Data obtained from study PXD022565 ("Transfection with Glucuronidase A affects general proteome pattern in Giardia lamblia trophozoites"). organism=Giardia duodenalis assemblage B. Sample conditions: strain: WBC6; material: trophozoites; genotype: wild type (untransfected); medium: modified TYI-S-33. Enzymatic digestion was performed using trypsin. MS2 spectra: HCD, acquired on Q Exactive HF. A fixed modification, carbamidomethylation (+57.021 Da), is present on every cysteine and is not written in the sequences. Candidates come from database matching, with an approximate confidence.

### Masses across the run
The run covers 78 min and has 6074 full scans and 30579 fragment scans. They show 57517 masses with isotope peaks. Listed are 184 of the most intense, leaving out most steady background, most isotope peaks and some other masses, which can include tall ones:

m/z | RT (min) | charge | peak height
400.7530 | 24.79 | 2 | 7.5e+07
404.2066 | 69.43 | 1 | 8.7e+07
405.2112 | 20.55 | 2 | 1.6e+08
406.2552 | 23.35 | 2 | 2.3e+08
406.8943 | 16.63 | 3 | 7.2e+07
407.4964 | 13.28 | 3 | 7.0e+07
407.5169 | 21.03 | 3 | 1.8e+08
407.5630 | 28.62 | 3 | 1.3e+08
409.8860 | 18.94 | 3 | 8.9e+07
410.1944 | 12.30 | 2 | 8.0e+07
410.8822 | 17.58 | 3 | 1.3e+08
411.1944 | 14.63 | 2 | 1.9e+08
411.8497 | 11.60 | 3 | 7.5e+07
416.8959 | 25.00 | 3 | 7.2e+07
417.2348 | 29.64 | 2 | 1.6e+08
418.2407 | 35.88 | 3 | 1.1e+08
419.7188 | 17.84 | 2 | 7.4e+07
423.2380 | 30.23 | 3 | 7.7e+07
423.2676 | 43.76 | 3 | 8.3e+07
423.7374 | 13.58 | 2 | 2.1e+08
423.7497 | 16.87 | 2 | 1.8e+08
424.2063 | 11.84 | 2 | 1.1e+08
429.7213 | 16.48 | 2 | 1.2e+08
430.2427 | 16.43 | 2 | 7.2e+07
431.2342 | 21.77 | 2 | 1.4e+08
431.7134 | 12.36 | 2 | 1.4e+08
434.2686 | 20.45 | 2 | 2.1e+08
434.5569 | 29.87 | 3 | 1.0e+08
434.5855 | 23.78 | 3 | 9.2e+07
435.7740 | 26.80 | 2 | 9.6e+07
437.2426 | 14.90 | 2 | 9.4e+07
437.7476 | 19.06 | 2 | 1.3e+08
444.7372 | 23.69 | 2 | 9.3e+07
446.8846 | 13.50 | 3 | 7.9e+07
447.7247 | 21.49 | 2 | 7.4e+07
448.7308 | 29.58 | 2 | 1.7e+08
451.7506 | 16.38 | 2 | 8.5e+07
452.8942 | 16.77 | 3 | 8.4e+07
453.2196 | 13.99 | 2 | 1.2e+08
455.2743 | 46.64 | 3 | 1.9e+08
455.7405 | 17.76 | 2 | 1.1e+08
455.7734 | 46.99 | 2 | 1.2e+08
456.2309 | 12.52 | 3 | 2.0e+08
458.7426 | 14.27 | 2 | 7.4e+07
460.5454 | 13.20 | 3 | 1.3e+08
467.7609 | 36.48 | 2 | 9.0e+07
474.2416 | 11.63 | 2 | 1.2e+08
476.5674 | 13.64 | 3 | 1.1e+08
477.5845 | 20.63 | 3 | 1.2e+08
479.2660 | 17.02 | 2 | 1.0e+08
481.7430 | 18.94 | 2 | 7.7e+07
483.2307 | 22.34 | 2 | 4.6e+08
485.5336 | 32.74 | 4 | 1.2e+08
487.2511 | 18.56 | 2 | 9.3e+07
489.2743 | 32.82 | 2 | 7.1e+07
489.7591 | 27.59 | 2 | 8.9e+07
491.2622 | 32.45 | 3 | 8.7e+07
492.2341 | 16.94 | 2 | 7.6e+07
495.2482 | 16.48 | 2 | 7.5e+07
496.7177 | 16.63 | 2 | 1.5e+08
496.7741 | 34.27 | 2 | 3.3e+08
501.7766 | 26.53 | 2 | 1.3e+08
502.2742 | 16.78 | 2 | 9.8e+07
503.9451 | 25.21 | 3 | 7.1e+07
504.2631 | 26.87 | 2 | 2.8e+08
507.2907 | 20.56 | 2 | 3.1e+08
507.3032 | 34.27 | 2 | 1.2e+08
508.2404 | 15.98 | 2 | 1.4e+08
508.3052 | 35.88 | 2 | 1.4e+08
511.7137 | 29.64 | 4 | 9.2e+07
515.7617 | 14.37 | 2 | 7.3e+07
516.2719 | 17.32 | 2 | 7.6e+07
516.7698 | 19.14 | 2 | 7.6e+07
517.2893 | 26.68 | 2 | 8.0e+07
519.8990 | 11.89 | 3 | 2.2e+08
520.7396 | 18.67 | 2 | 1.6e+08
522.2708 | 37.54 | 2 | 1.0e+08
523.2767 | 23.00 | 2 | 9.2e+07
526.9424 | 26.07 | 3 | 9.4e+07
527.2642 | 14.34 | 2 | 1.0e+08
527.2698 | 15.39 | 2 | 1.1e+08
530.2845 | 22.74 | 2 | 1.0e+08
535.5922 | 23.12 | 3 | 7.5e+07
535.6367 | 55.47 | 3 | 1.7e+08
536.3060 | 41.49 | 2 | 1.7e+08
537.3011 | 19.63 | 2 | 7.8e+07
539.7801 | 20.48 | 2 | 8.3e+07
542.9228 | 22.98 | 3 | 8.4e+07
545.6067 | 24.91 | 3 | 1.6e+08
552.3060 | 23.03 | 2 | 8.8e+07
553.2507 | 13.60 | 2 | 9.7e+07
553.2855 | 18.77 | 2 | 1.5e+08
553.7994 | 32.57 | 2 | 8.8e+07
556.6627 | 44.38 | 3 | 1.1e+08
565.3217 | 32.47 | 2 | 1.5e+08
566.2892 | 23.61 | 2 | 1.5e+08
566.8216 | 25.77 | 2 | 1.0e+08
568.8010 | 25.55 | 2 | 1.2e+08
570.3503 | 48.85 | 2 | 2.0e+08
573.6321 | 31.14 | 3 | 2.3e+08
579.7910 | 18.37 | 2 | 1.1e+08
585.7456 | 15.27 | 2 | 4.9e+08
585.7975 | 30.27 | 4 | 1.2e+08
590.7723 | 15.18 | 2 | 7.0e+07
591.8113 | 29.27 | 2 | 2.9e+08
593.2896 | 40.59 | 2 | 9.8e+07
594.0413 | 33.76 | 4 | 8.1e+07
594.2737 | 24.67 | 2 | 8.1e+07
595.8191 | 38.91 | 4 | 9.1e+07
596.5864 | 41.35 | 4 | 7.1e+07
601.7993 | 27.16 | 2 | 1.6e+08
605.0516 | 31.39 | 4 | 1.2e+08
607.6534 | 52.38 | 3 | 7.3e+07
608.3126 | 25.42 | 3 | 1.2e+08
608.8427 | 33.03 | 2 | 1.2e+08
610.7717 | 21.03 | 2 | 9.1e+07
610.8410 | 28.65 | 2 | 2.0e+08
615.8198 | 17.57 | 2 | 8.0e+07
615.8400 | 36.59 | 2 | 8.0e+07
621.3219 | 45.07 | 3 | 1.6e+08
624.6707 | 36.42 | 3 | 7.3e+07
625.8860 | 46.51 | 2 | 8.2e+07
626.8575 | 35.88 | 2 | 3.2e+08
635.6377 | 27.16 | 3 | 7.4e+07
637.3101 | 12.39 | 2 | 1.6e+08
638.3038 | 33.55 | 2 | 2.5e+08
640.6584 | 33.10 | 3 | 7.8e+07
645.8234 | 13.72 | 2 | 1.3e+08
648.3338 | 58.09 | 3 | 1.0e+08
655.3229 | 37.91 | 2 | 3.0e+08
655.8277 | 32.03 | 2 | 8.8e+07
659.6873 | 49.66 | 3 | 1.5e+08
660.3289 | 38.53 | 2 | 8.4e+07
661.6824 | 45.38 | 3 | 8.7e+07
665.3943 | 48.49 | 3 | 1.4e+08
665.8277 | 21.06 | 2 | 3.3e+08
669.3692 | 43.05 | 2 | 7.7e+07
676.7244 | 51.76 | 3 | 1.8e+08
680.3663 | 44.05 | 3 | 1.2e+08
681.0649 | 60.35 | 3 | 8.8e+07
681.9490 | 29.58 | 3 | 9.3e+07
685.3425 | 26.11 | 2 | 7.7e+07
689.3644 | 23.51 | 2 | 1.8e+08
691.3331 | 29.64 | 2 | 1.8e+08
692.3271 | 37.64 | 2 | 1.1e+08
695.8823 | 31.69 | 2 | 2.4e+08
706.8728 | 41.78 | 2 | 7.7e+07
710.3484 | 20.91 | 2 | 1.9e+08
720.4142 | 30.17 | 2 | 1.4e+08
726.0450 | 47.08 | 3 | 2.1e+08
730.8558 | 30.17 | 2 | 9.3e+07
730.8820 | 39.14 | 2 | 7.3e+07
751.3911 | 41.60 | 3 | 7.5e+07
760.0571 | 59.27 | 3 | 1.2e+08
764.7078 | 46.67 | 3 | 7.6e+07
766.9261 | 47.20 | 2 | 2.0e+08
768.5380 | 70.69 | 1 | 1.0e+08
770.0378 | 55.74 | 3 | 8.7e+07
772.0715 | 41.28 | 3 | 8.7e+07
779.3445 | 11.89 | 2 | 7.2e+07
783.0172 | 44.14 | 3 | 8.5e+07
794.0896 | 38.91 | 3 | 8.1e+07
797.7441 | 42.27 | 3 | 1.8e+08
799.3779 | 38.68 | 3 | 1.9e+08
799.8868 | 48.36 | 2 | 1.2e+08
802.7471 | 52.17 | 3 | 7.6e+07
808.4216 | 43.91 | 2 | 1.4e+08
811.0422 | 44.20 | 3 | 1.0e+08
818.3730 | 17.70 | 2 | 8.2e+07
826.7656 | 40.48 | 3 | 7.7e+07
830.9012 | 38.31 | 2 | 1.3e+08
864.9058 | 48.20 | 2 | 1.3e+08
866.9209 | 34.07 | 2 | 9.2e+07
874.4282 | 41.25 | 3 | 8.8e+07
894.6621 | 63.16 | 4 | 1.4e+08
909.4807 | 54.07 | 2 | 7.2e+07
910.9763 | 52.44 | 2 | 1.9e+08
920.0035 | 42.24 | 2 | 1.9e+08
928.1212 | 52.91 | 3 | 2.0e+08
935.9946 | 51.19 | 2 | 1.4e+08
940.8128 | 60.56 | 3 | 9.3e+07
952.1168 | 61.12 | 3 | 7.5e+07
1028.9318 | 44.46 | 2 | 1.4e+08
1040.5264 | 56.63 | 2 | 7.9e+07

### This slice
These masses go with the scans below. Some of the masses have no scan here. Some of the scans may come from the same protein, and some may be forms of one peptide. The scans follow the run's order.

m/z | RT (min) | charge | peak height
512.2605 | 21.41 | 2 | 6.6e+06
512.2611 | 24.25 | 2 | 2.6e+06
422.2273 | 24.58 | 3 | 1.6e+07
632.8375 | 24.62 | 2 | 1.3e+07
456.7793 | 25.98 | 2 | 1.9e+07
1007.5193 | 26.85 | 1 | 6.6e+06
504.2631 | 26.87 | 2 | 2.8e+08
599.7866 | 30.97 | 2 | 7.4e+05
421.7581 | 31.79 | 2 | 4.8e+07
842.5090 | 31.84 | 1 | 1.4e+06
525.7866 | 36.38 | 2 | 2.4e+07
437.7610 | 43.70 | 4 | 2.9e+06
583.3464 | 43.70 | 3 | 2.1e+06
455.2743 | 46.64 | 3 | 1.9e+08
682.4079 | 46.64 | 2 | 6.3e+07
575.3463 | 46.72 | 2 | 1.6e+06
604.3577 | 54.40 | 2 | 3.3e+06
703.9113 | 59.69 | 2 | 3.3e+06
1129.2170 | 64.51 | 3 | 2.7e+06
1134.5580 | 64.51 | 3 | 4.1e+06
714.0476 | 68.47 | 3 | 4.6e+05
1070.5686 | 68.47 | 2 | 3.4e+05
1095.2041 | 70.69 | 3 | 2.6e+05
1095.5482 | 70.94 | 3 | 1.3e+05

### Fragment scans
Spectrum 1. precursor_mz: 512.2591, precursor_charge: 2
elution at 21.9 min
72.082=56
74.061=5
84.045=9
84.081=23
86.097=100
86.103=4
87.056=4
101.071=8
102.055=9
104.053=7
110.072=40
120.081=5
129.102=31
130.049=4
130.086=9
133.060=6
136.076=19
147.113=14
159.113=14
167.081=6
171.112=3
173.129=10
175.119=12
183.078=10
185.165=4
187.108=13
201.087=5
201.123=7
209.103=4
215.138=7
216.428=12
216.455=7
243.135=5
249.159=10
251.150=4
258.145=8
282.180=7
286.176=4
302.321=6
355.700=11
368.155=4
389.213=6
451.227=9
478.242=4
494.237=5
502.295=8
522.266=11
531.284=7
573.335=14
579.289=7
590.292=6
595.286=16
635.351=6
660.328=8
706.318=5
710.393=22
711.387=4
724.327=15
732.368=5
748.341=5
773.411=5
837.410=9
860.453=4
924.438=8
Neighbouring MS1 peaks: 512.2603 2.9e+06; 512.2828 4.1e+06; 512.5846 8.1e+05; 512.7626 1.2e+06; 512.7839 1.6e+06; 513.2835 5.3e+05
Potential peptides:
  VSLETAM[Oxidation]TR 99%
Peak labels: imm L/I = 86.097, imm V = 72.082, y5 = 595.286, y6 = 724.327, a2 = 159.113, b2 = 187.108, y1 = 175.119, imm E = 102.055, imm E-H2O = 84.045, y7 = 837.410, y6-CH4SO = 660.328, y8 = 924.438, imm M = 104.053, b3-H2O = 282.180, y5-CH4SO = 531.284, y7-CH4SO = 773.411, y4 = 494.237, imm T = 74.061, b7 = 748.341, y6-H2O = 706.318

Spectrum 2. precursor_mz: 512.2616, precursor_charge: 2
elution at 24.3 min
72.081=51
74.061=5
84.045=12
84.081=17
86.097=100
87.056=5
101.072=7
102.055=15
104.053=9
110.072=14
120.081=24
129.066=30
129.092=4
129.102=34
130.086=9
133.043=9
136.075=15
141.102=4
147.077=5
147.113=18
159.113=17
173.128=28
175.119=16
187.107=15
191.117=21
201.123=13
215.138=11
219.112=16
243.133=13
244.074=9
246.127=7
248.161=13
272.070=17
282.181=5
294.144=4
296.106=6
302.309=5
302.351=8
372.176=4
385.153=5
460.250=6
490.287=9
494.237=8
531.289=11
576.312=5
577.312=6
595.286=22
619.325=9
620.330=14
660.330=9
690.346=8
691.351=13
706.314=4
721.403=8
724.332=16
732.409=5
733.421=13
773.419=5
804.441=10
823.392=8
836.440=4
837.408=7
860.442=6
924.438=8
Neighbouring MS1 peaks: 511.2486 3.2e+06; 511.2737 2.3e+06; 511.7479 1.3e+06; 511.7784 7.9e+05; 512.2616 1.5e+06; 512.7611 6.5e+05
Same precursor as scan 1, but 2 min later. Recurring here: that scan's b2, y1, y4, y5, y6, y7 and y8.
Potential peptides:
  VSLETAM[Oxidation]TR 99%
Peak labels: imm L/I = 86.097, imm V = 72.081, y5 = 595.286, a2 = 159.113, y1 = 175.119, y6 = 724.332, imm E = 102.055, b2 = 187.107, imm E-H2O = 84.045, y5-CH4SO = 531.289, imm M = 104.053, y6-CH4SO = 660.330, y8 = 924.438, y4 = 494.237, y7 = 837.408, y8-CH4SO = 860.442, b3-H2O = 282.181, imm T = 74.061, y6-H2O = 706.314

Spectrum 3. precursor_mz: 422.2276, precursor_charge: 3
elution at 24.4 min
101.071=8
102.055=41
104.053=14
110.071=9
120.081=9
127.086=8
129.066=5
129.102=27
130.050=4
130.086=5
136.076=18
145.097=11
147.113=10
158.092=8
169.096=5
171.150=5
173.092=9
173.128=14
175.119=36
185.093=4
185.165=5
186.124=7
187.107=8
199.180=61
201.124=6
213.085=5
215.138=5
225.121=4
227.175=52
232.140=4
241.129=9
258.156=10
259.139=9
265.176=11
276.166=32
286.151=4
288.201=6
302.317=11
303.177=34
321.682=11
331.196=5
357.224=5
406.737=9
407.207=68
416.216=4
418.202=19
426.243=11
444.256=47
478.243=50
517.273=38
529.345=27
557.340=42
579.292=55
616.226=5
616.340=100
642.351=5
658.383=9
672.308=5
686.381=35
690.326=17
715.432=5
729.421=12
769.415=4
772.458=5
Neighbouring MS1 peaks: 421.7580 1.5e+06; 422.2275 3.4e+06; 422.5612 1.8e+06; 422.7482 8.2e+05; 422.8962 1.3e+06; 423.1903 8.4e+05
Potential peptides:
  TRVSLETAMTR 99%
Peak labels: y3 = 407.207, y5 = 579.292, y4 = 478.243, b4 = 444.256, b5 = 557.340, imm E = 102.055, y1 = 175.119, b6 = 686.381, y2 = 276.166, a5 = 529.345, y6-H2O = 690.326, imm M = 104.053, b4-H2O = 426.243, b2 = 258.156, y2-NH3 = 259.139, a6 = 658.383, b2-NH3 = 241.129, y1-NH3 = 158.092, b3 = 357.224, b7-H2O = 769.415
Probably mixed in: ILVVDAGR (2+, m/z 421.76): b2 = 227.175, y2 = 232.140, y3 = 303.177, y4 = 418.202, y5 = 517.273, y6 = 616.340, y7 = 729.421

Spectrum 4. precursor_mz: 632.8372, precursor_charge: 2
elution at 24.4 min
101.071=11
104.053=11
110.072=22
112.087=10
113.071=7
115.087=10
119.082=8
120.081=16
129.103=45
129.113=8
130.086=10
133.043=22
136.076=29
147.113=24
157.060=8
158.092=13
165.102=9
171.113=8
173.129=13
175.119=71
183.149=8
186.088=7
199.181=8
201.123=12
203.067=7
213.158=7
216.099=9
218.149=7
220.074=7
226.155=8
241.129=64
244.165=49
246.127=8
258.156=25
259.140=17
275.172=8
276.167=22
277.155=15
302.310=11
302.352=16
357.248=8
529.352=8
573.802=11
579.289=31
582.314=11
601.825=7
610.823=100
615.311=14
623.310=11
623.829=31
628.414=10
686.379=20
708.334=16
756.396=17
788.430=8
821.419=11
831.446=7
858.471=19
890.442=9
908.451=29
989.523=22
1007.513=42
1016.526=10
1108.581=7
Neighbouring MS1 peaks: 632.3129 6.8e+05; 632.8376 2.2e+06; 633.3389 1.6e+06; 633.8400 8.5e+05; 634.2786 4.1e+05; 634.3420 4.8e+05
Same neutral mass as scan 3, at another charge and at about the same time. The peaks in common include that scan's b2, b6, y1, y2 and y5.
Potential peptides:
  TRVSLETAMTR 99%
Peak labels: y1 = 175.119, b2-NH3 = 241.129, y9 = 1007.513, p-H2O²⁺ = 623.829, y5 = 579.289, y8 = 908.451, b2 = 258.156, y2 = 276.167, b6 = 686.379, b8 = 858.471, y2-NH3 = 259.140, y6 = 708.334, int SL-CO = 173.129, y1-NH3 = 158.092, int SL = 201.123, imm M = 104.053, y7 = 821.419, y10-NH3²⁺ = 573.802, y10²⁺ = 582.314, imm R-NH3 = 112.087, y8-H2O = 890.442, imm R = 129.113

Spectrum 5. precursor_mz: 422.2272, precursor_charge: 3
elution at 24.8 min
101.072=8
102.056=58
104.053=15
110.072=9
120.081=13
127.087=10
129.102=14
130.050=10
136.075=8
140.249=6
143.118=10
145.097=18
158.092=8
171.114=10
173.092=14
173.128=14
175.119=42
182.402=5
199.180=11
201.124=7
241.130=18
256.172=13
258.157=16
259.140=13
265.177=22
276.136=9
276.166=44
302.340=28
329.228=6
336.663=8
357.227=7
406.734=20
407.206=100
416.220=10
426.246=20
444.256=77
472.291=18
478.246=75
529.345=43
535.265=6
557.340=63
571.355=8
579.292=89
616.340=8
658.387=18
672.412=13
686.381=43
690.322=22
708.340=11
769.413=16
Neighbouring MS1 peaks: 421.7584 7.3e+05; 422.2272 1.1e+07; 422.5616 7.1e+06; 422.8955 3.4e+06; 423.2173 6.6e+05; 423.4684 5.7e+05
The same neutral mass as scan 4, at another charge and at about the same time. Recurring here: scan 4's b2, b6, y1, y2, y5 and y6.
Potential peptides:
  TRVSLETAMTR 99%
Peak labels: y3 = 407.206, y5 = 579.292, b4 = 444.256, y4 = 478.246, b5 = 557.340, imm E = 102.056, y2 = 276.166, b6 = 686.381, a5 = 529.345, y1 = 175.119, y6-H2O = 690.322, b4-H2O = 426.246, int TA-CO = 145.097, a6 = 658.387, b2-NH3 = 241.130, b7-H2O = 769.413, b2 = 258.157, imm M = 104.053, int TA = 173.092, int SL-CO = 173.128, y2-NH3 = 259.140, y6 = 708.340, p-H2O³⁺ = 416.220, y1-NH3 = 158.092, int SL = 201.124, b3 = 357.227, a3 = 329.228

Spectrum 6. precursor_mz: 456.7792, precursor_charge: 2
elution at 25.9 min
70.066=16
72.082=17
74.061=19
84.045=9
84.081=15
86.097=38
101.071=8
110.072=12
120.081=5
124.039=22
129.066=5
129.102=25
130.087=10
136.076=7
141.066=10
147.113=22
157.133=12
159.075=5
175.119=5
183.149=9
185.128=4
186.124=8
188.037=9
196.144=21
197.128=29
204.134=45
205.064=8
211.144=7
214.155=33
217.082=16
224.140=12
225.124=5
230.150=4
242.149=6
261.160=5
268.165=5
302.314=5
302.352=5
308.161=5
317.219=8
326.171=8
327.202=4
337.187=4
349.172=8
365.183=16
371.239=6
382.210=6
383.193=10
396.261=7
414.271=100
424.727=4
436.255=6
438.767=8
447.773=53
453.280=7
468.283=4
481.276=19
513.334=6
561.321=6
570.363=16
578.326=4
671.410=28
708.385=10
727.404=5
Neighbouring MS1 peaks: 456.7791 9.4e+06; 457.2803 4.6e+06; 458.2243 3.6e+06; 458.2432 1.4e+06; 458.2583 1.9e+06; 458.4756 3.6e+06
Potential peptides:
  QLTGVPLGK 99%
Peak labels: y4 = 414.271, p-H2O²⁺ = 447.773, y2 = 204.134, imm L/I = 86.097, a2 = 214.155, int VP = 197.128, y7 = 671.410, y1-H2O = 129.102, y1 = 147.113, b5-H2O = 481.276, imm T = 74.061, imm V = 72.082, y6 = 570.363, imm P = 70.066, imm K-NH3 = 84.081, b2-H2O = 224.140, b4-NH3 = 383.193, y1-NH3 = 130.087, int TG-H2O = 141.066, imm Q-NH3 = 84.045, int PL-CO = 183.149, b3-NH3 = 326.171, y2-H2O = 186.124, a1 = 101.071, y3 = 317.219, y4-H2O = 396.261, int PL = 211.144, b2 = 242.149, y5 = 513.334, b4-H2O = 382.210, int PLG = 268.165, b2-NH3 = 225.124, int TG = 159.075, b6-H2O = 578.326, y7-H2O²⁺ = 327.202

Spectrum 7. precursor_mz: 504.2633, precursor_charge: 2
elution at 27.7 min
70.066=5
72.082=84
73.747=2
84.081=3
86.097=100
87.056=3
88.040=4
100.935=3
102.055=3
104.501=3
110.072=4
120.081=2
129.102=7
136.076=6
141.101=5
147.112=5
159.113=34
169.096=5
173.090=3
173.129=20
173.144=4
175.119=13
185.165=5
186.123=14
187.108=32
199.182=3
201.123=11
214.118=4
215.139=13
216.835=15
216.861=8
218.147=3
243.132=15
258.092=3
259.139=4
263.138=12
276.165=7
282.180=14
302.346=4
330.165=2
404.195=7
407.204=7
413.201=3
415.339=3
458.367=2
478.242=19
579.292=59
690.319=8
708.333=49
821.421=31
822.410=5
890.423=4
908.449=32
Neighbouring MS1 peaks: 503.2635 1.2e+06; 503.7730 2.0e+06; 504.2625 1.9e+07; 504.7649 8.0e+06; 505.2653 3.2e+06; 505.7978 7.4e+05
Relative to scan 1, this peptide measures about 15.99 Da lighter. Shared peaks include that scan's b2 and y1. Shifted by that mass: scan 1's y4 to 478.242, y5 to 579.292, y6 to 708.333, y7 to 821.421, y8 to 908.449.
Potential peptides:
  VSLETAMTR 99%
Peak labels: imm L/I = 86.097, imm V = 72.082, y5 = 579.292, y6 = 708.333, a2 = 159.113, y8 = 908.449, b2 = 187.108, y7 = 821.421, int SL-CO = 173.129, y4 = 478.242, int LE = 243.132, b3-H2O = 282.180, y1 = 175.119, int LE-CO = 215.139, int SL = 201.123, y6-H2O = 690.319, y2 = 276.165, y3 = 407.204, b2-H2O = 169.096, y2-NH3 = 259.139, imm E = 102.055, int TA = 173.090, int SLE = 330.165

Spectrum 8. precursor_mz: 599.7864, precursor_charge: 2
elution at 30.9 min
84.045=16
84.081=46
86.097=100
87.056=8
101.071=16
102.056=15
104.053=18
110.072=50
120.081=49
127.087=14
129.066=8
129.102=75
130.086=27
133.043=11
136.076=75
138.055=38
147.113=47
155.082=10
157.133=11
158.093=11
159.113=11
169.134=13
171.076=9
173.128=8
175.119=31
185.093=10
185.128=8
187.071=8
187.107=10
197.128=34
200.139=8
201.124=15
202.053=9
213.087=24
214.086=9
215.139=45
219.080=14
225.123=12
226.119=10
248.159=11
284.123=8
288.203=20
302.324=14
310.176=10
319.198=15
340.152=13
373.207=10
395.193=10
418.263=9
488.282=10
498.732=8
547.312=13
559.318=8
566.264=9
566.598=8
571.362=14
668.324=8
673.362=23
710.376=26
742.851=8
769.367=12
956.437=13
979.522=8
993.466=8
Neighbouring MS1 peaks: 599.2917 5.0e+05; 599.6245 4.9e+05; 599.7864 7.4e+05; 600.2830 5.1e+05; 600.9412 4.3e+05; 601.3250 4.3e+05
Potential peptides:
  EIDMYEVATK 99%
Peak labels: imm L/I = 86.097, y1-H2O = 129.102, imm Y = 136.076, y1 = 147.113, imm K-NH3 = 84.081, a2 = 215.139, y1-NH3 = 130.086, y6 = 710.376, imm M = 104.053, imm E-H2O = 84.045, a1 = 102.056, y3 = 319.198, y8 = 956.437, y5 = 547.312, b3-H2O = 340.152, b2-H2O = 225.123, y2 = 248.159, y4 = 418.263

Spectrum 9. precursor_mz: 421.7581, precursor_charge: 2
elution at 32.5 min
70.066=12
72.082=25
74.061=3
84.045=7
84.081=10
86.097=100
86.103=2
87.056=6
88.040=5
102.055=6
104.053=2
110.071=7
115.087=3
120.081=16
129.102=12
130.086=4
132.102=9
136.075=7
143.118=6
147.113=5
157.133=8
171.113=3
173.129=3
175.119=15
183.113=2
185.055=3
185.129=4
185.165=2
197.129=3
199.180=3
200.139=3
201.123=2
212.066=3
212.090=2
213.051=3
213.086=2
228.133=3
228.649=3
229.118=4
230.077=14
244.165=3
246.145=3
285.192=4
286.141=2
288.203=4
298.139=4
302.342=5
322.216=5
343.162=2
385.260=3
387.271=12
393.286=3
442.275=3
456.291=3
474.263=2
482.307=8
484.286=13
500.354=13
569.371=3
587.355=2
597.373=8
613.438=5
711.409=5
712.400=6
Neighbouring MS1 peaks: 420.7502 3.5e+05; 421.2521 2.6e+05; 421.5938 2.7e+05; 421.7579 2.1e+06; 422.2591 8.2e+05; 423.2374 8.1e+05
Potential peptides:
  DNILVIR 99%
Peak labels: imm L/I = 86.097, imm V = 72.082, y1 = 175.119, b2 = 230.077, y4 = 500.354, y3 = 387.271, imm N = 87.056, a1 = 88.040, y5 = 613.438, y2 = 288.203, int NI-CO = 200.139, int NI = 228.133, b2-H2O = 212.066, b2-NH3 = 213.051, b3 = 343.162

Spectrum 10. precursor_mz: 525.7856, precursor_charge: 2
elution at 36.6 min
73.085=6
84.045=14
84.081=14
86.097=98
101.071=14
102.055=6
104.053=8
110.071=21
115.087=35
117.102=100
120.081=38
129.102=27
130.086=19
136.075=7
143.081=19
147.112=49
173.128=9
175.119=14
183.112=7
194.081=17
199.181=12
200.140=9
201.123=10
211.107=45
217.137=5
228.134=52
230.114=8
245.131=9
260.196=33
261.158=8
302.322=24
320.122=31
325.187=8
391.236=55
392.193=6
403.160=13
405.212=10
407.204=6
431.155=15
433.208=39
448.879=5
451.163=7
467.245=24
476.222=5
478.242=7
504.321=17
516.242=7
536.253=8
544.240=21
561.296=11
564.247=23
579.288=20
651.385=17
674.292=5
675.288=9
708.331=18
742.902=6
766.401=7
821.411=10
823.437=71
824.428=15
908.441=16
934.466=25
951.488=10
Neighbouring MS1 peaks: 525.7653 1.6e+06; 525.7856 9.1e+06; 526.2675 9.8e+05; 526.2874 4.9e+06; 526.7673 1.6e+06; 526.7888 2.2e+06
Potential peptides:
  VQGDFIMIK 99%
Peak labels: imm L/I = 86.097, y7 = 823.437, y3 = 391.236, b2 = 228.134, y1 = 147.112, b2-NH3 = 211.107, int GDFI = 433.208, imm F = 120.081, y2 = 260.196, int GDF = 320.122, y1-H2O = 129.102, y8-NH3 = 934.466, y8-H2O²⁺ = 467.245, y1-NH3 = 130.086, y5 = 651.385, y4 = 504.321, imm Q = 101.071, imm K-NH3 = 84.081, imm Q-NH3 = 84.045, y8 = 951.488, int IM = 245.131, a2 = 200.140, int FI = 261.158, imm M = 104.053, int IM-CO = 217.137

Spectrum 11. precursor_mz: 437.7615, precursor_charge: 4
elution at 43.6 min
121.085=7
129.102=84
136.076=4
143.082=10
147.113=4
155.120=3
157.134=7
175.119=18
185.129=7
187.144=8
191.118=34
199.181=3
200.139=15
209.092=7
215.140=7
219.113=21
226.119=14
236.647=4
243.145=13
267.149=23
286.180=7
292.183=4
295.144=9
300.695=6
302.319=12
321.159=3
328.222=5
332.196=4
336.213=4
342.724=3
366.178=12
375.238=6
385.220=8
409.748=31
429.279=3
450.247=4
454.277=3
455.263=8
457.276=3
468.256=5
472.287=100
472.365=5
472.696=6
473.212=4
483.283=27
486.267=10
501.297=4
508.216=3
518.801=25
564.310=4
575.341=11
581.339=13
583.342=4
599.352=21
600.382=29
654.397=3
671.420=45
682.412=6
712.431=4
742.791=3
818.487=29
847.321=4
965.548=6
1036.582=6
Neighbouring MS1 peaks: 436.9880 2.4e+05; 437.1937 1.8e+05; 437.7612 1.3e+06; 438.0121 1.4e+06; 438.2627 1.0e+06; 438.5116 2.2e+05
Potential peptides:
  AANKTLLAFFAKPSLR 99%
Peak labels: y4 = 472.287, y6 = 671.420, int AF-CO = 191.118, y7²⁺ = 409.748, y5 = 600.382, y7 = 818.487, y8²⁺ = 483.283, y9²⁺ = 518.801, int FF-CO = 267.149, b6 = 599.352, int AF = 219.113, y1 = 175.119, int AK = 200.139, b6-H2O = 581.339, int NK = 243.145, int AFF = 366.178, y10²⁺ = 575.341, b2 = 143.082, b5 = 486.267, int FF = 295.144, int TL-CO = 187.144, b4 = 385.220, y4-NH3 = 455.263, int TL = 215.140, int LA-CO = 157.134, int LA = 185.129, y9 = 1036.582, y12²⁺ = 682.412, y3 = 375.238, y8 = 965.548, y5²⁺ = 300.695, b5-H2O = 468.256, int TLL = 328.222, y4²⁺ = 236.647, y6²⁺ = 336.213, b7 = 712.431, y5-NH3²⁺ = 292.183, p³⁺ = 583.342, int LAF = 332.196, y4-H2O = 454.277, int NKTL = 457.276, y6-NH3 = 654.397

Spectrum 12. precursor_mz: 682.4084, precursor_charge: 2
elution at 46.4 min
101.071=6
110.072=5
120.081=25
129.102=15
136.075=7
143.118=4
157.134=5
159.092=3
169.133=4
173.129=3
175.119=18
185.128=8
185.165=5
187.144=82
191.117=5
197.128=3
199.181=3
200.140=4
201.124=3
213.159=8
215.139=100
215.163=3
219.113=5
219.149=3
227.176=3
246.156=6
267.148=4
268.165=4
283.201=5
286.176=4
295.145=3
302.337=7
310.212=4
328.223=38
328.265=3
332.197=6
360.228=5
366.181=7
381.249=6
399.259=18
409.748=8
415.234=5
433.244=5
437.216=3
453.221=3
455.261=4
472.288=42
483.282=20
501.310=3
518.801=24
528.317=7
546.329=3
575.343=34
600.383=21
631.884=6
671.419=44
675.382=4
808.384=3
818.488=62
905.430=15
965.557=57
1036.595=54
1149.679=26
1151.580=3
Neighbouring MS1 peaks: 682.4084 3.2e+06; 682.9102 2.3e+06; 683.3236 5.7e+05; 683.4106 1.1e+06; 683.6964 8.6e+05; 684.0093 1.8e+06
Compared with scan 11, this peptide measures about 384.21 Da lighter. Recurring here: that scan's y6, y7, y7²⁺, y8, y8²⁺, y9, y9²⁺ and y10²⁺. Shifted by that mass: scan 11's b6 to 215.139 (b2 here), b7 to 328.223 (b3 here).
Potential peptides:
  TLLAFFAKPSLR 99%
Peak labels: b2 = 215.139, a2 = 187.144, y7 = 818.488, y8 = 965.557, y9 = 1036.595, y6 = 671.419, y4 = 472.288, b3 = 328.223, y10²⁺ = 575.343, y10 = 1149.679, imm F = 120.081, y9²⁺ = 518.801, y5 = 600.383, y8²⁺ = 483.282, y1 = 175.119, b4 = 399.259, int LA = 185.128, y7²⁺ = 409.748, int AFF = 366.181, b5-H2O = 528.317, int LAF = 332.197, b4-H2O = 381.249, y11²⁺ = 631.884, int AF-CO = 191.117, int AF = 219.113, int LA-CO = 157.134, int FF-CO = 267.148, y4-NH3 = 455.261, int AK = 200.140, b3-H2O = 310.212, b6-H2O = 675.382, int LL-CO = 199.181, b2-H2O = 197.128, int SL = 201.124, int LL = 227.176, int SL-CO = 173.129, b5 = 546.329, int AFFA = 437.216, int FF = 295.145

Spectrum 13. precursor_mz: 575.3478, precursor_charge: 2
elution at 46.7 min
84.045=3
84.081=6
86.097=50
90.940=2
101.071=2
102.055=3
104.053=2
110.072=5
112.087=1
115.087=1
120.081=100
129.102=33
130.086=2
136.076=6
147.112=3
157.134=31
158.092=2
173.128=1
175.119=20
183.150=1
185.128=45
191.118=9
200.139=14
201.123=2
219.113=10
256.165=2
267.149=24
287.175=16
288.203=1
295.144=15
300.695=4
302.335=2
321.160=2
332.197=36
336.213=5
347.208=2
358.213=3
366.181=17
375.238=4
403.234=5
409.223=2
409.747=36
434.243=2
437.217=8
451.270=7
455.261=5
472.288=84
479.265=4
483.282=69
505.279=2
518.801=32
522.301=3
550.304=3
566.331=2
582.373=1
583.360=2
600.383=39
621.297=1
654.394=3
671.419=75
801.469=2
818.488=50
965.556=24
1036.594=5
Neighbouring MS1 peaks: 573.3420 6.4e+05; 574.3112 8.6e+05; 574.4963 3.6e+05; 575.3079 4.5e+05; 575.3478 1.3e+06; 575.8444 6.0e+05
Relative to scan 12, this peptide measures about 214.12 Da lighter. The peaks in common include that scan's y5, y6, y7, y7²⁺, y8, y8²⁺, y9 and y9²⁺.
Potential peptides:
  LAFFAKPSLR 90%
Peak labels: imm F = 120.081, y4 = 472.288, y6 = 671.419, y8²⁺ = 483.282, imm L/I = 86.097, y7 = 818.488, b2 = 185.128, y5 = 600.383, y7²⁺ = 409.747, b3 = 332.197, y9²⁺ = 518.801, a2 = 157.134, int FF-CO = 267.149, y8 = 965.556, y1 = 175.119, int AFF = 366.181, int FF = 295.144, int AK = 200.139, int AF = 219.113, int AF-CO = 191.118, int AFFA = 437.217, a4 = 451.270, imm K-NH3 = 84.081, y9 = 1036.594, y4-NH3 = 455.261, y6²⁺ = 336.213, b4 = 479.265, y5²⁺ = 300.695, y3 = 375.238, y6-NH3 = 654.394, b5 = 550.304, int FAK = 347.208, y7-NH3 = 801.469, y5-NH3 = 583.360, y1-NH3 = 158.092, int SL = 201.123, p-H2O²⁺ = 566.331, y5-H2O = 582.373, y2 = 288.203, int SL-CO = 173.128, imm R-NH3 = 112.087

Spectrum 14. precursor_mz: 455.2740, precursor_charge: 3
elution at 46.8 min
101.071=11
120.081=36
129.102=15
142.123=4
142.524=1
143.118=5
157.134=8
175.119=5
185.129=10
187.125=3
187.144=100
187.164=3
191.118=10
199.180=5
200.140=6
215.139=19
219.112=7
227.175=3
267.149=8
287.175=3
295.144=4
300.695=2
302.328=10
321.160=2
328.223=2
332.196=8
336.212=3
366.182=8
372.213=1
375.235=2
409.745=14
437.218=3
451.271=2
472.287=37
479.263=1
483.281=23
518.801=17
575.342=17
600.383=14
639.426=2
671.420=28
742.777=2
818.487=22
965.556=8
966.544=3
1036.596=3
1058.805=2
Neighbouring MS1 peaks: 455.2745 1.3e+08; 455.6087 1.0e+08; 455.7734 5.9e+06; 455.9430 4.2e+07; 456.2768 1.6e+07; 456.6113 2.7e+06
Same neutral mass as scan 12, at another charge and at about the same time. The peaks in common include scan 12's y6, y7, y7²⁺, y8, y8²⁺, y9, y9²⁺ and y10²⁺.
Potential peptides:
  TLLAFFAKPSLR 99%
Peak labels: a2 = 187.144, y4 = 472.287, imm F = 120.081, y6 = 671.420, y8²⁺ = 483.281, y7 = 818.487, b2 = 215.139, y9²⁺ = 518.801, y10²⁺ = 575.342, y7²⁺ = 409.745, y5 = 600.383, int LA = 185.129, int AF-CO = 191.118, y8 = 965.556, int FF-CO = 267.149, int AFF = 366.182, int LA-CO = 157.134, int LAF = 332.196, int AF = 219.112, int AK = 200.140, y1 = 175.119, int LL-CO = 199.180, int FF = 295.144, y6²⁺ = 336.212, y9 = 1036.596, int AFFA = 437.218, int LL = 227.175, y3 = 375.235, y5²⁺ = 300.695, b3 = 328.223, int LAFF = 479.263

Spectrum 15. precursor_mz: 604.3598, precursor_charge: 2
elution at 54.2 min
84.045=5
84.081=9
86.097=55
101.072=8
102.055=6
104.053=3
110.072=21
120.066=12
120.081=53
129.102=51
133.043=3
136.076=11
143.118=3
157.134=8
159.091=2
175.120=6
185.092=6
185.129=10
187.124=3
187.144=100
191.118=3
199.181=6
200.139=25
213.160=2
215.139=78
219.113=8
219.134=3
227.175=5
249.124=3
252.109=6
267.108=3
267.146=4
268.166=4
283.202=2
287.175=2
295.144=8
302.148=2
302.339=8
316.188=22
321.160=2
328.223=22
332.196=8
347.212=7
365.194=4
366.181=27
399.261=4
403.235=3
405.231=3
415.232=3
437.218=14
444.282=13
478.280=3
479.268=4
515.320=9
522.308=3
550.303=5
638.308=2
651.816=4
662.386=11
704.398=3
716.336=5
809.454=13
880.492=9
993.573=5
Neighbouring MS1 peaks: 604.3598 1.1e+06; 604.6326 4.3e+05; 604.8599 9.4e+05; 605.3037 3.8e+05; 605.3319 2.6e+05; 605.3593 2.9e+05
Compared with scan 14, this peptide measures about 156.10 Da lighter. Shared peaks include scan 14's b2 and b3. Moved by the same mass: that scan's y3 to 219.134 (y2 here), y4 to 316.188 (y3 here), y5 to 444.282 (y4 here), y6 to 515.320 (y5 here), y7 to 662.386 (y6 here).
Potential peptides:
  TLLAFFAKPSL 99%
Peak labels: a2 = 187.144, b2 = 215.139, imm L/I = 86.097, imm F = 120.081, int AFF = 366.181, int AK = 200.139, y3 = 316.188, b3 = 328.223, int AFFA = 437.218, y4 = 444.282, y7 = 809.454, y6 = 662.386, int LA = 185.129, y8 = 880.492, imm K-NH3 = 84.081, y5 = 515.320, int AF = 219.113, int LAF = 332.196, int FF = 295.144, int LA-CO = 157.134, int LL-CO = 199.181, int PS = 185.092, y9 = 993.573, int LL = 227.175, b4 = 399.261, int LAFF = 479.268, int AF-CO = 191.118, y2 = 219.134, y7²⁺ = 405.231

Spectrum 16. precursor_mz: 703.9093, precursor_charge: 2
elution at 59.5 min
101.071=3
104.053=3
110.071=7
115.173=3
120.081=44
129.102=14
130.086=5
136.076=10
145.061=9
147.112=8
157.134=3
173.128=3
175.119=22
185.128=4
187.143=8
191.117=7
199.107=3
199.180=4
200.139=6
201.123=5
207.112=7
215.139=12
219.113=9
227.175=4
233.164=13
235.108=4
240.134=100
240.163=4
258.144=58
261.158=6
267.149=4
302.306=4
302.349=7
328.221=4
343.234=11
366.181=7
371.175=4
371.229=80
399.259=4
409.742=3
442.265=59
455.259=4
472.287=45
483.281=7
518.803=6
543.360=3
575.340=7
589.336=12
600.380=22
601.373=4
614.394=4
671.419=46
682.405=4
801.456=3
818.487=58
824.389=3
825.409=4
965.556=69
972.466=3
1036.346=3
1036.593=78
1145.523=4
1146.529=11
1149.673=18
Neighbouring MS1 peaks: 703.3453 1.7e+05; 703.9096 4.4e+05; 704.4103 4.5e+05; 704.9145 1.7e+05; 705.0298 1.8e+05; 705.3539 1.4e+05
Against scan 12, the neutral mass is about 43.00 Da heavier. Recurring here: scan 12's y6, y7, y8, y8²⁺, y9, y9²⁺, y10 and y10²⁺. Shifted by that mass: that scan's b2 to 258.144, b3 to 371.229, b4 to 442.265, b5 to 589.336.
Potential peptides:
  [Carbamyl]-TLLAFFAKPSLR 90%
Peak labels: b2-H2O = 240.134, b3 = 371.229, y9 = 1036.593, y8 = 965.556, b4 = 442.265, b2 = 258.144, y7 = 818.487, y6 = 671.419, y4 = 472.287, imm F = 120.081, y1 = 175.119, y5 = 600.380, y10 = 1149.673, b5 = 589.336, a3 = 343.234, b1 = 145.061, int AF = 219.113, y8²⁺ = 483.281, y10²⁺ = 575.340, int AF-CO = 191.117, int AFF = 366.181, int AK = 200.139, y9²⁺ = 518.803, int SL = 201.123, int LL = 227.175, y4-NH3 = 455.259, int LA = 185.128, int LL-CO = 199.180, y7-NH3 = 801.456, int LA-CO = 157.134, int SL-CO = 173.128

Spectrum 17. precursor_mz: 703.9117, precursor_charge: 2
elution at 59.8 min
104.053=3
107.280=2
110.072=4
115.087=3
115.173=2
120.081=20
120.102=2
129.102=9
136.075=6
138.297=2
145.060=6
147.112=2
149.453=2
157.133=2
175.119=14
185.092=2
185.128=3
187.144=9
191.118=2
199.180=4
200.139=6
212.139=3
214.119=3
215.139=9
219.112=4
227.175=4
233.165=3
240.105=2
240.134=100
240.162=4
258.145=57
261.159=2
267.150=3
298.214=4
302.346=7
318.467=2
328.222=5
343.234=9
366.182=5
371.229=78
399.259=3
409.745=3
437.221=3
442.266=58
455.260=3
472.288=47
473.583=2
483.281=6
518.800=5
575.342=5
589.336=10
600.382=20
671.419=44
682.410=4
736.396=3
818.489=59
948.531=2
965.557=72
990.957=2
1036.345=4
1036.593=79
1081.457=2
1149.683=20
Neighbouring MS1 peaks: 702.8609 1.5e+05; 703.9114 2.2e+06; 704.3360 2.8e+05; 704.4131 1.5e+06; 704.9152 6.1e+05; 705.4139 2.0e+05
Same precursor as scan 16 and at about the same time. Recurring here: scan 16's y6, y7, y8, y8²⁺, y9, y9²⁺, y10 and y10²⁺.
Potential peptides:
  [Carbamyl]-TLLAFFAKPSLR 90%
Peak labels: b2-H2O = 240.134, y9 = 1036.593, b3 = 371.229, y8 = 965.557, y7 = 818.489, b4 = 442.266, b2 = 258.145, y4 = 472.288, y6 = 671.419, y10 = 1149.683, y5 = 600.382, imm F = 120.081, y1 = 175.119, b5 = 589.336, a3 = 343.234, b1 = 145.060, int AK = 200.139, y8²⁺ = 483.281, y10²⁺ = 575.342, y9²⁺ = 518.800, int AFF = 366.182, int LL-CO = 199.180, int AF = 219.112, int LL = 227.175, int LLA = 298.214, y7²⁺ = 409.745, y4-NH3 = 455.260, int LA = 185.128, b6 = 736.396, int AFFA = 437.221, int LA-CO = 157.133, int AF-CO = 191.118, y8-NH3 = 948.531, int PS = 185.092

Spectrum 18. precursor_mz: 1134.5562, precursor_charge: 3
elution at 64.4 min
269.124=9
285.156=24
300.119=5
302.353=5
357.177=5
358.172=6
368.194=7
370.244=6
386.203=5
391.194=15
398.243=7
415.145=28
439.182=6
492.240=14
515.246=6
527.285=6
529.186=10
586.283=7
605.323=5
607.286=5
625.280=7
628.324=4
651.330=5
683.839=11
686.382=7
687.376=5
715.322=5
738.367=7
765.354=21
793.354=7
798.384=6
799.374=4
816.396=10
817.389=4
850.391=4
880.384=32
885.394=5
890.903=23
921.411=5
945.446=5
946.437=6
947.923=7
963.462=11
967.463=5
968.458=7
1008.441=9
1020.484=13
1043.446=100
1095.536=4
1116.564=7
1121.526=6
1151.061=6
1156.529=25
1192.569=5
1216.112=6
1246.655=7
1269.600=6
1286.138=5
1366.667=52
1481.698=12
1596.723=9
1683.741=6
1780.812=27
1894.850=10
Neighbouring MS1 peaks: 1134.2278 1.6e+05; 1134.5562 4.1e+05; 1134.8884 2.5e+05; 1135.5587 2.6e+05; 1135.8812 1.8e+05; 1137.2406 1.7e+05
Potential peptides:
  AVNIETGM[Oxidation]FGIISGVNPSDDPLIYDCLTSER picked at isotope +2 85%
Peak labels: y8 = 1043.446, y11 = 1366.667, y7 = 880.384, int PSDD = 415.145, y15 = 1780.812, y9 = 1156.529, b3 = 285.156, y15²⁺ = 890.903, y6 = 765.354, y3 = 391.194, y4 = 492.240, y12 = 1481.698, y11²⁺ = 683.839, y16 = 1894.850, y13 = 1596.723, b4 = 398.243, y16²⁺ = 947.923, int GVNP = 368.194, int PSDDPL = 625.280, a4 = 370.244, int SGVN = 358.172, y14 = 1683.741, b5 = 527.285, y10 = 1269.600, y5 = 605.323, int PSD = 300.119, int NIE = 357.177, b6 = 628.324

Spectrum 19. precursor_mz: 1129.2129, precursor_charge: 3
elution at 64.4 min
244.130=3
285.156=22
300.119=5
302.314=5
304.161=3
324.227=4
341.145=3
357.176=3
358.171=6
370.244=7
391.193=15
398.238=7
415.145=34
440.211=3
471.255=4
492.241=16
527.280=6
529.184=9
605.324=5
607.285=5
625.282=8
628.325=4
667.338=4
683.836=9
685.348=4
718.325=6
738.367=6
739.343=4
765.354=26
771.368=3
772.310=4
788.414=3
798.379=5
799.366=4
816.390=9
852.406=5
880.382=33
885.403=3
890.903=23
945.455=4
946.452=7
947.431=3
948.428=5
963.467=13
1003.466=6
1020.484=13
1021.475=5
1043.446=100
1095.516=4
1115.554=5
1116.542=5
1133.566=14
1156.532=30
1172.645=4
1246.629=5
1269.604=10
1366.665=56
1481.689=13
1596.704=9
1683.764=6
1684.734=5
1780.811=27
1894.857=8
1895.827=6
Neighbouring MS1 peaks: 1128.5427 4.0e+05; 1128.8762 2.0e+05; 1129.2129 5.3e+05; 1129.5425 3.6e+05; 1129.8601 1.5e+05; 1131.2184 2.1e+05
Potential peptides:
  AVNIETGMFGIISGVNPSDDPLIYDCLTSER picked at isotope +2 85%
  AVNIETGMFGIISGVN[Deamidated]PSDDPLIYDCLTSER picked at isotope +1 10%
Peak labels (first sequence): y8 = 1043.446, y11 = 1366.665, int PSDD = 415.145, y7 = 880.382, y9 = 1156.532, y15 = 1780.811, y6 = 765.354, y15²⁺ = 890.903, b3 = 285.156, y4 = 492.241, y3 = 391.193, b11 = 1133.566, b9 = 963.467, b10 = 1020.484, y12 = 1481.689, y10 = 1269.604, y11²⁺ = 683.836, b8 = 816.390, y13 = 1596.704, y16 = 1894.857, int PSDDPL = 625.282, b4 = 398.238, a4 = 370.244, b9-H2O M+1 = 946.452, b5 = 527.280, b10-NH3 = 1003.466, y14 = 1683.764, int SGVN = 358.171, b8-H2O = 798.379, int PSD = 300.119, y5 = 605.324, b11-H2O = 1115.554, b11-NH3 = 1116.542, b7 = 685.348, int PLI = 324.227, b9-H2O = 945.455, b6 = 628.325, b8-NH3 = 799.366, b7-H2O = 667.338, y2 = 304.161, int SGV = 244.130, int NIE = 357.176

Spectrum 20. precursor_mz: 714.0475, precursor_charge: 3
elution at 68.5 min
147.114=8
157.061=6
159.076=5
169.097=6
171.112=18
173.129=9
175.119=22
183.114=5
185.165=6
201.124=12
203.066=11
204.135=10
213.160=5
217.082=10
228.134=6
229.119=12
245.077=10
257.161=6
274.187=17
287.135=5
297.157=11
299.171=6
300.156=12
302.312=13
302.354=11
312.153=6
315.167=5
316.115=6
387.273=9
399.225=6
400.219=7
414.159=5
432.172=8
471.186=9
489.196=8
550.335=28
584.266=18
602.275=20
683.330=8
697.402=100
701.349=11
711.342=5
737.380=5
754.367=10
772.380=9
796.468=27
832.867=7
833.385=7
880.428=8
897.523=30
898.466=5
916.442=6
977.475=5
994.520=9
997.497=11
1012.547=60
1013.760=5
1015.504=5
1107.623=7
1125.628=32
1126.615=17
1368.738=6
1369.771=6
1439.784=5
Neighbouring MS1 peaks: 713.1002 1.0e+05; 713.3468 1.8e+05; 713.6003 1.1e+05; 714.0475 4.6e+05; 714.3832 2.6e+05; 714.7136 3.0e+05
Potential peptides:
  SDTGAGIVAGSVIDTVFYLVR 99%
Peak labels: y5 = 697.402, y8 = 1012.547, y9 = 1125.628, y7 = 897.523, y4 = 550.335, y6 = 796.468, y1 = 175.119, b7 = 602.275, b7-H2O = 584.266, int GI = 171.112, y2 = 274.187, int ID = 229.119, int TV = 201.124, b8 = 701.349, b12-H2O = 997.497, b2 = 203.066, int DT = 217.082, b9-H2O = 754.367, y8-H2O = 994.520, int TV-CO = 173.129, b6-H2O = 471.186, y3 = 387.273, b9 = 772.380, b8-H2O = 683.330, b6 = 489.196, b5 = 432.172, y9-H2O = 1107.623, int IV-CO = 185.165, int VAG = 228.134, y2-NH3 = 257.161, int GAGI = 299.171, b11 = 916.442, y12 = 1368.738, b5-H2O = 414.159, int TGAG = 287.135, int VAGS = 315.167, y13 = 1439.784, int TG = 159.076, int IV = 213.160, b12 = 1015.504, int TV-H2O = 183.114

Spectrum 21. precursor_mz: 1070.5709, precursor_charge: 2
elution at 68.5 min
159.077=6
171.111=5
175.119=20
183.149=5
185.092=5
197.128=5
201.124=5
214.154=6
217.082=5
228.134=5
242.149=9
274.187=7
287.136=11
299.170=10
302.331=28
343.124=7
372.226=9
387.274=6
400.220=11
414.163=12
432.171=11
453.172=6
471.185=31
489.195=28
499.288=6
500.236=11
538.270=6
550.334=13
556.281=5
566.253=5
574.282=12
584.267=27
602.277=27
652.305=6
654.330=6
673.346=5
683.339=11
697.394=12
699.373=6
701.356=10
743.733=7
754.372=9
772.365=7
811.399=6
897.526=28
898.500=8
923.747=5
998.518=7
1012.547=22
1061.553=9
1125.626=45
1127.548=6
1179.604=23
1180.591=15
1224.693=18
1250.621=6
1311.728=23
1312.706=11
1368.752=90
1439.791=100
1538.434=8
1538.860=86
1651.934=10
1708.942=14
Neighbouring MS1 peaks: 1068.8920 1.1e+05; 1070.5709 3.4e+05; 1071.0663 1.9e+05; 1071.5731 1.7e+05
Same neutral mass as scan 20, at another charge and at about the same time. The peaks in common include that scan's y3, y4, y5, y7, y8, y9, y12 and y13.
Potential peptides:
  SDTGAGIVAGSVIDTVFYLVR 99%
Peak labels: y13 = 1439.791, y12 = 1368.752, y14 = 1538.860, y9 = 1125.626, b6-H2O = 471.185, y7 = 897.526, b6 = 489.195, b7-H2O = 584.267, b7 = 602.277, y11 = 1311.728, y8 = 1012.547, y1 = 175.119, y10 = 1224.693, y16 = 1708.942, y4 = 550.334, y5 = 697.394, a7 = 574.282, b5-H2O = 414.163, int TGAG = 287.136, b8-H2O = 683.339, b5 = 432.171, b8 = 701.356, y15 = 1651.934, int GAGI = 299.170, int AGI = 242.149, b9-H2O = 754.372, p-H2O²⁺ = 1061.553, y2 = 274.187, b4-H2O = 343.124, b10-H2O = 811.399, int TG = 159.077, y3 = 387.274, int DT = 217.082, int VAG = 228.134, int GI = 171.111, a8 = 673.346, int TV = 201.124

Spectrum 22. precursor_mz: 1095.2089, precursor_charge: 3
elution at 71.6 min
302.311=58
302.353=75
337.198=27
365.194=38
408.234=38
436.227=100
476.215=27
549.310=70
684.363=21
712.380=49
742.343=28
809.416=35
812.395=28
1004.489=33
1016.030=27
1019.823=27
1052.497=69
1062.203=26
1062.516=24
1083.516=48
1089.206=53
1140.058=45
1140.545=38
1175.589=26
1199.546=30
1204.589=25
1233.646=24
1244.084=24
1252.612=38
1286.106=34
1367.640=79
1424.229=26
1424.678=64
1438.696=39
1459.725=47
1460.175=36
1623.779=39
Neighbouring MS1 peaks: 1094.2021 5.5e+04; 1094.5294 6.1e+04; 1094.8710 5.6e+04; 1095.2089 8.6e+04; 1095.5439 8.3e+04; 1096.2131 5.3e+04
Potential peptides:
  LGGHAIYYELGANSNVGGKETVQDTAEVFSR picked at isotope +1 90%
Peak labels: b5 = 436.227, y25²⁺ = 1367.640, b6 = 549.310, y9 = 1052.497, p-NH3³⁺ = 1089.206, b7 = 712.380, y21²⁺ = 1083.516, y27²⁺ = 1459.725, y22²⁺ = 1140.058, y15 = 1623.779, y11 = 1252.612, a5 = 408.234, b4 = 365.194, y7 = 809.416, y24²⁺ = 1286.106, b9 = 1004.489, y15²⁺ = 812.395, a4 = 337.198, y23²⁺ = 1204.589

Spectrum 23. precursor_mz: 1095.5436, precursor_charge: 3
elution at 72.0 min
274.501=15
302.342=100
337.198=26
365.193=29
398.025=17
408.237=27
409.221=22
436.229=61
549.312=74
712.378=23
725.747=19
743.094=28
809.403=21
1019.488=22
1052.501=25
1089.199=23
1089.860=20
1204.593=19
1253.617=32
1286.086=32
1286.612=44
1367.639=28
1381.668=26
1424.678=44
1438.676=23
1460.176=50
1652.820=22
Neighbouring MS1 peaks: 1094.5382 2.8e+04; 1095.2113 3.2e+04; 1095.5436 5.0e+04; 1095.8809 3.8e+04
Potential peptides:
  LGGHAIYYELGANSNVGGKETVQDTAEVFSR picked at isotope +2 80%
Peak labels: b6 = 549.312, b5 = 436.229, b4 = 365.193, y25²⁺ = 1367.639, a5 = 408.237, y12 = 1381.668, a4 = 337.198, y9 = 1052.501, b7 = 712.378, p-NH3³⁺ = 1089.199, y19²⁺ = 1019.488, y3 = 409.221, y7 = 809.403, y23²⁺ = 1204.593

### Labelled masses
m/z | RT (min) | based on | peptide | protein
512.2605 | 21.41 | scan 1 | VSLETAM[Oxidation]TR | ornithine carbamoyltransferase (A0A132NMX2)
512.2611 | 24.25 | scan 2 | VSLETAM[Oxidation]TR | ornithine carbamoyltransferase (A0A132NMX2)
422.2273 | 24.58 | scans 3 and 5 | TRVSLETAMTR | ornithine carbamoyltransferase (A0A132NMX2)
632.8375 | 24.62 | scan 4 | TRVSLETAMTR | ornithine carbamoyltransferase (A0A132NMX2)
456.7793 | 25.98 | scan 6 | QLTGVPLGK | -
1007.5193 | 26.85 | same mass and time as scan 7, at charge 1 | VSLETAMTR | ornithine carbamoyltransferase (A0A132NMX2)
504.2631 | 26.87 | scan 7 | VSLETAMTR | ornithine carbamoyltransferase (A0A132NMX2)
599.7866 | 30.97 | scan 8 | EIDMYEVATK | -
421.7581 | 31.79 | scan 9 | DNILVIR | -
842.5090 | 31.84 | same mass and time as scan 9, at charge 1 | DNILVIR | -
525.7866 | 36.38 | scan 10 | VQGDFIMIK | -
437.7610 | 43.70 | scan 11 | AANKTLLAFFAKPSLR | ornithine carbamoyltransferase (A0A132NMX2)
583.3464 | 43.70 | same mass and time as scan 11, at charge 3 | AANKTLLAFFAKPSLR | ornithine carbamoyltransferase (A0A132NMX2)
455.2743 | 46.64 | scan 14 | TLLAFFAKPSLR | ornithine carbamoyltransferase (A0A132NMX2)
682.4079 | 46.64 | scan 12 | TLLAFFAKPSLR | ornithine carbamoyltransferase (A0A132NMX2)
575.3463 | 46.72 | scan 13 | LAFFAKPSLR | ornithine carbamoyltransferase (A0A132NMX2)
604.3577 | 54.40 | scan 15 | TLLAFFAKPSL | ornithine carbamoyltransferase (A0A132NMX2)
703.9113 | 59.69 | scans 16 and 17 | [Carbamyl]-TLLAFFAKPSLR | ornithine carbamoyltransferase (A0A132NMX2)
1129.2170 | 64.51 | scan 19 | AVNIETGMFGIISGVNPSDDPLIYDCLTSER picked at isotope +2 | -
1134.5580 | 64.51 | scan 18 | AVNIETGM[Oxidation]FGIISGVNPSDDPLIYDCLTSER picked at isotope +2 | -
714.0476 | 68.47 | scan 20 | SDTGAGIVAGSVIDTVFYLVR | -
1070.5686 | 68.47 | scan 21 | SDTGAGIVAGSVIDTVFYLVR | -
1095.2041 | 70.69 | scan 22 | LGGHAIYYELGANSNVGGKETVQDTAEVFSR picked at isotope +1 | ornithine carbamoyltransferase (A0A132NMX2)
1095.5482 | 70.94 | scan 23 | LGGHAIYYELGANSNVGGKETVQDTAEVFSR picked at isotope +2 (uncertain) | ornithine carbamoyltransferase (A0A132NMX2), if the peptide is right

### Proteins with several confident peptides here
- Scans 1, 2, 3, 4, 5, 7, 11, 12, 13, 14, 15, 16, 17 and 22: 7 peptides of ornithine carbamoyltransferase (QR46_4600, A0A132NMX2). These scans cover residues 59-116 of its 345 residues. Scan 23 may belong here too.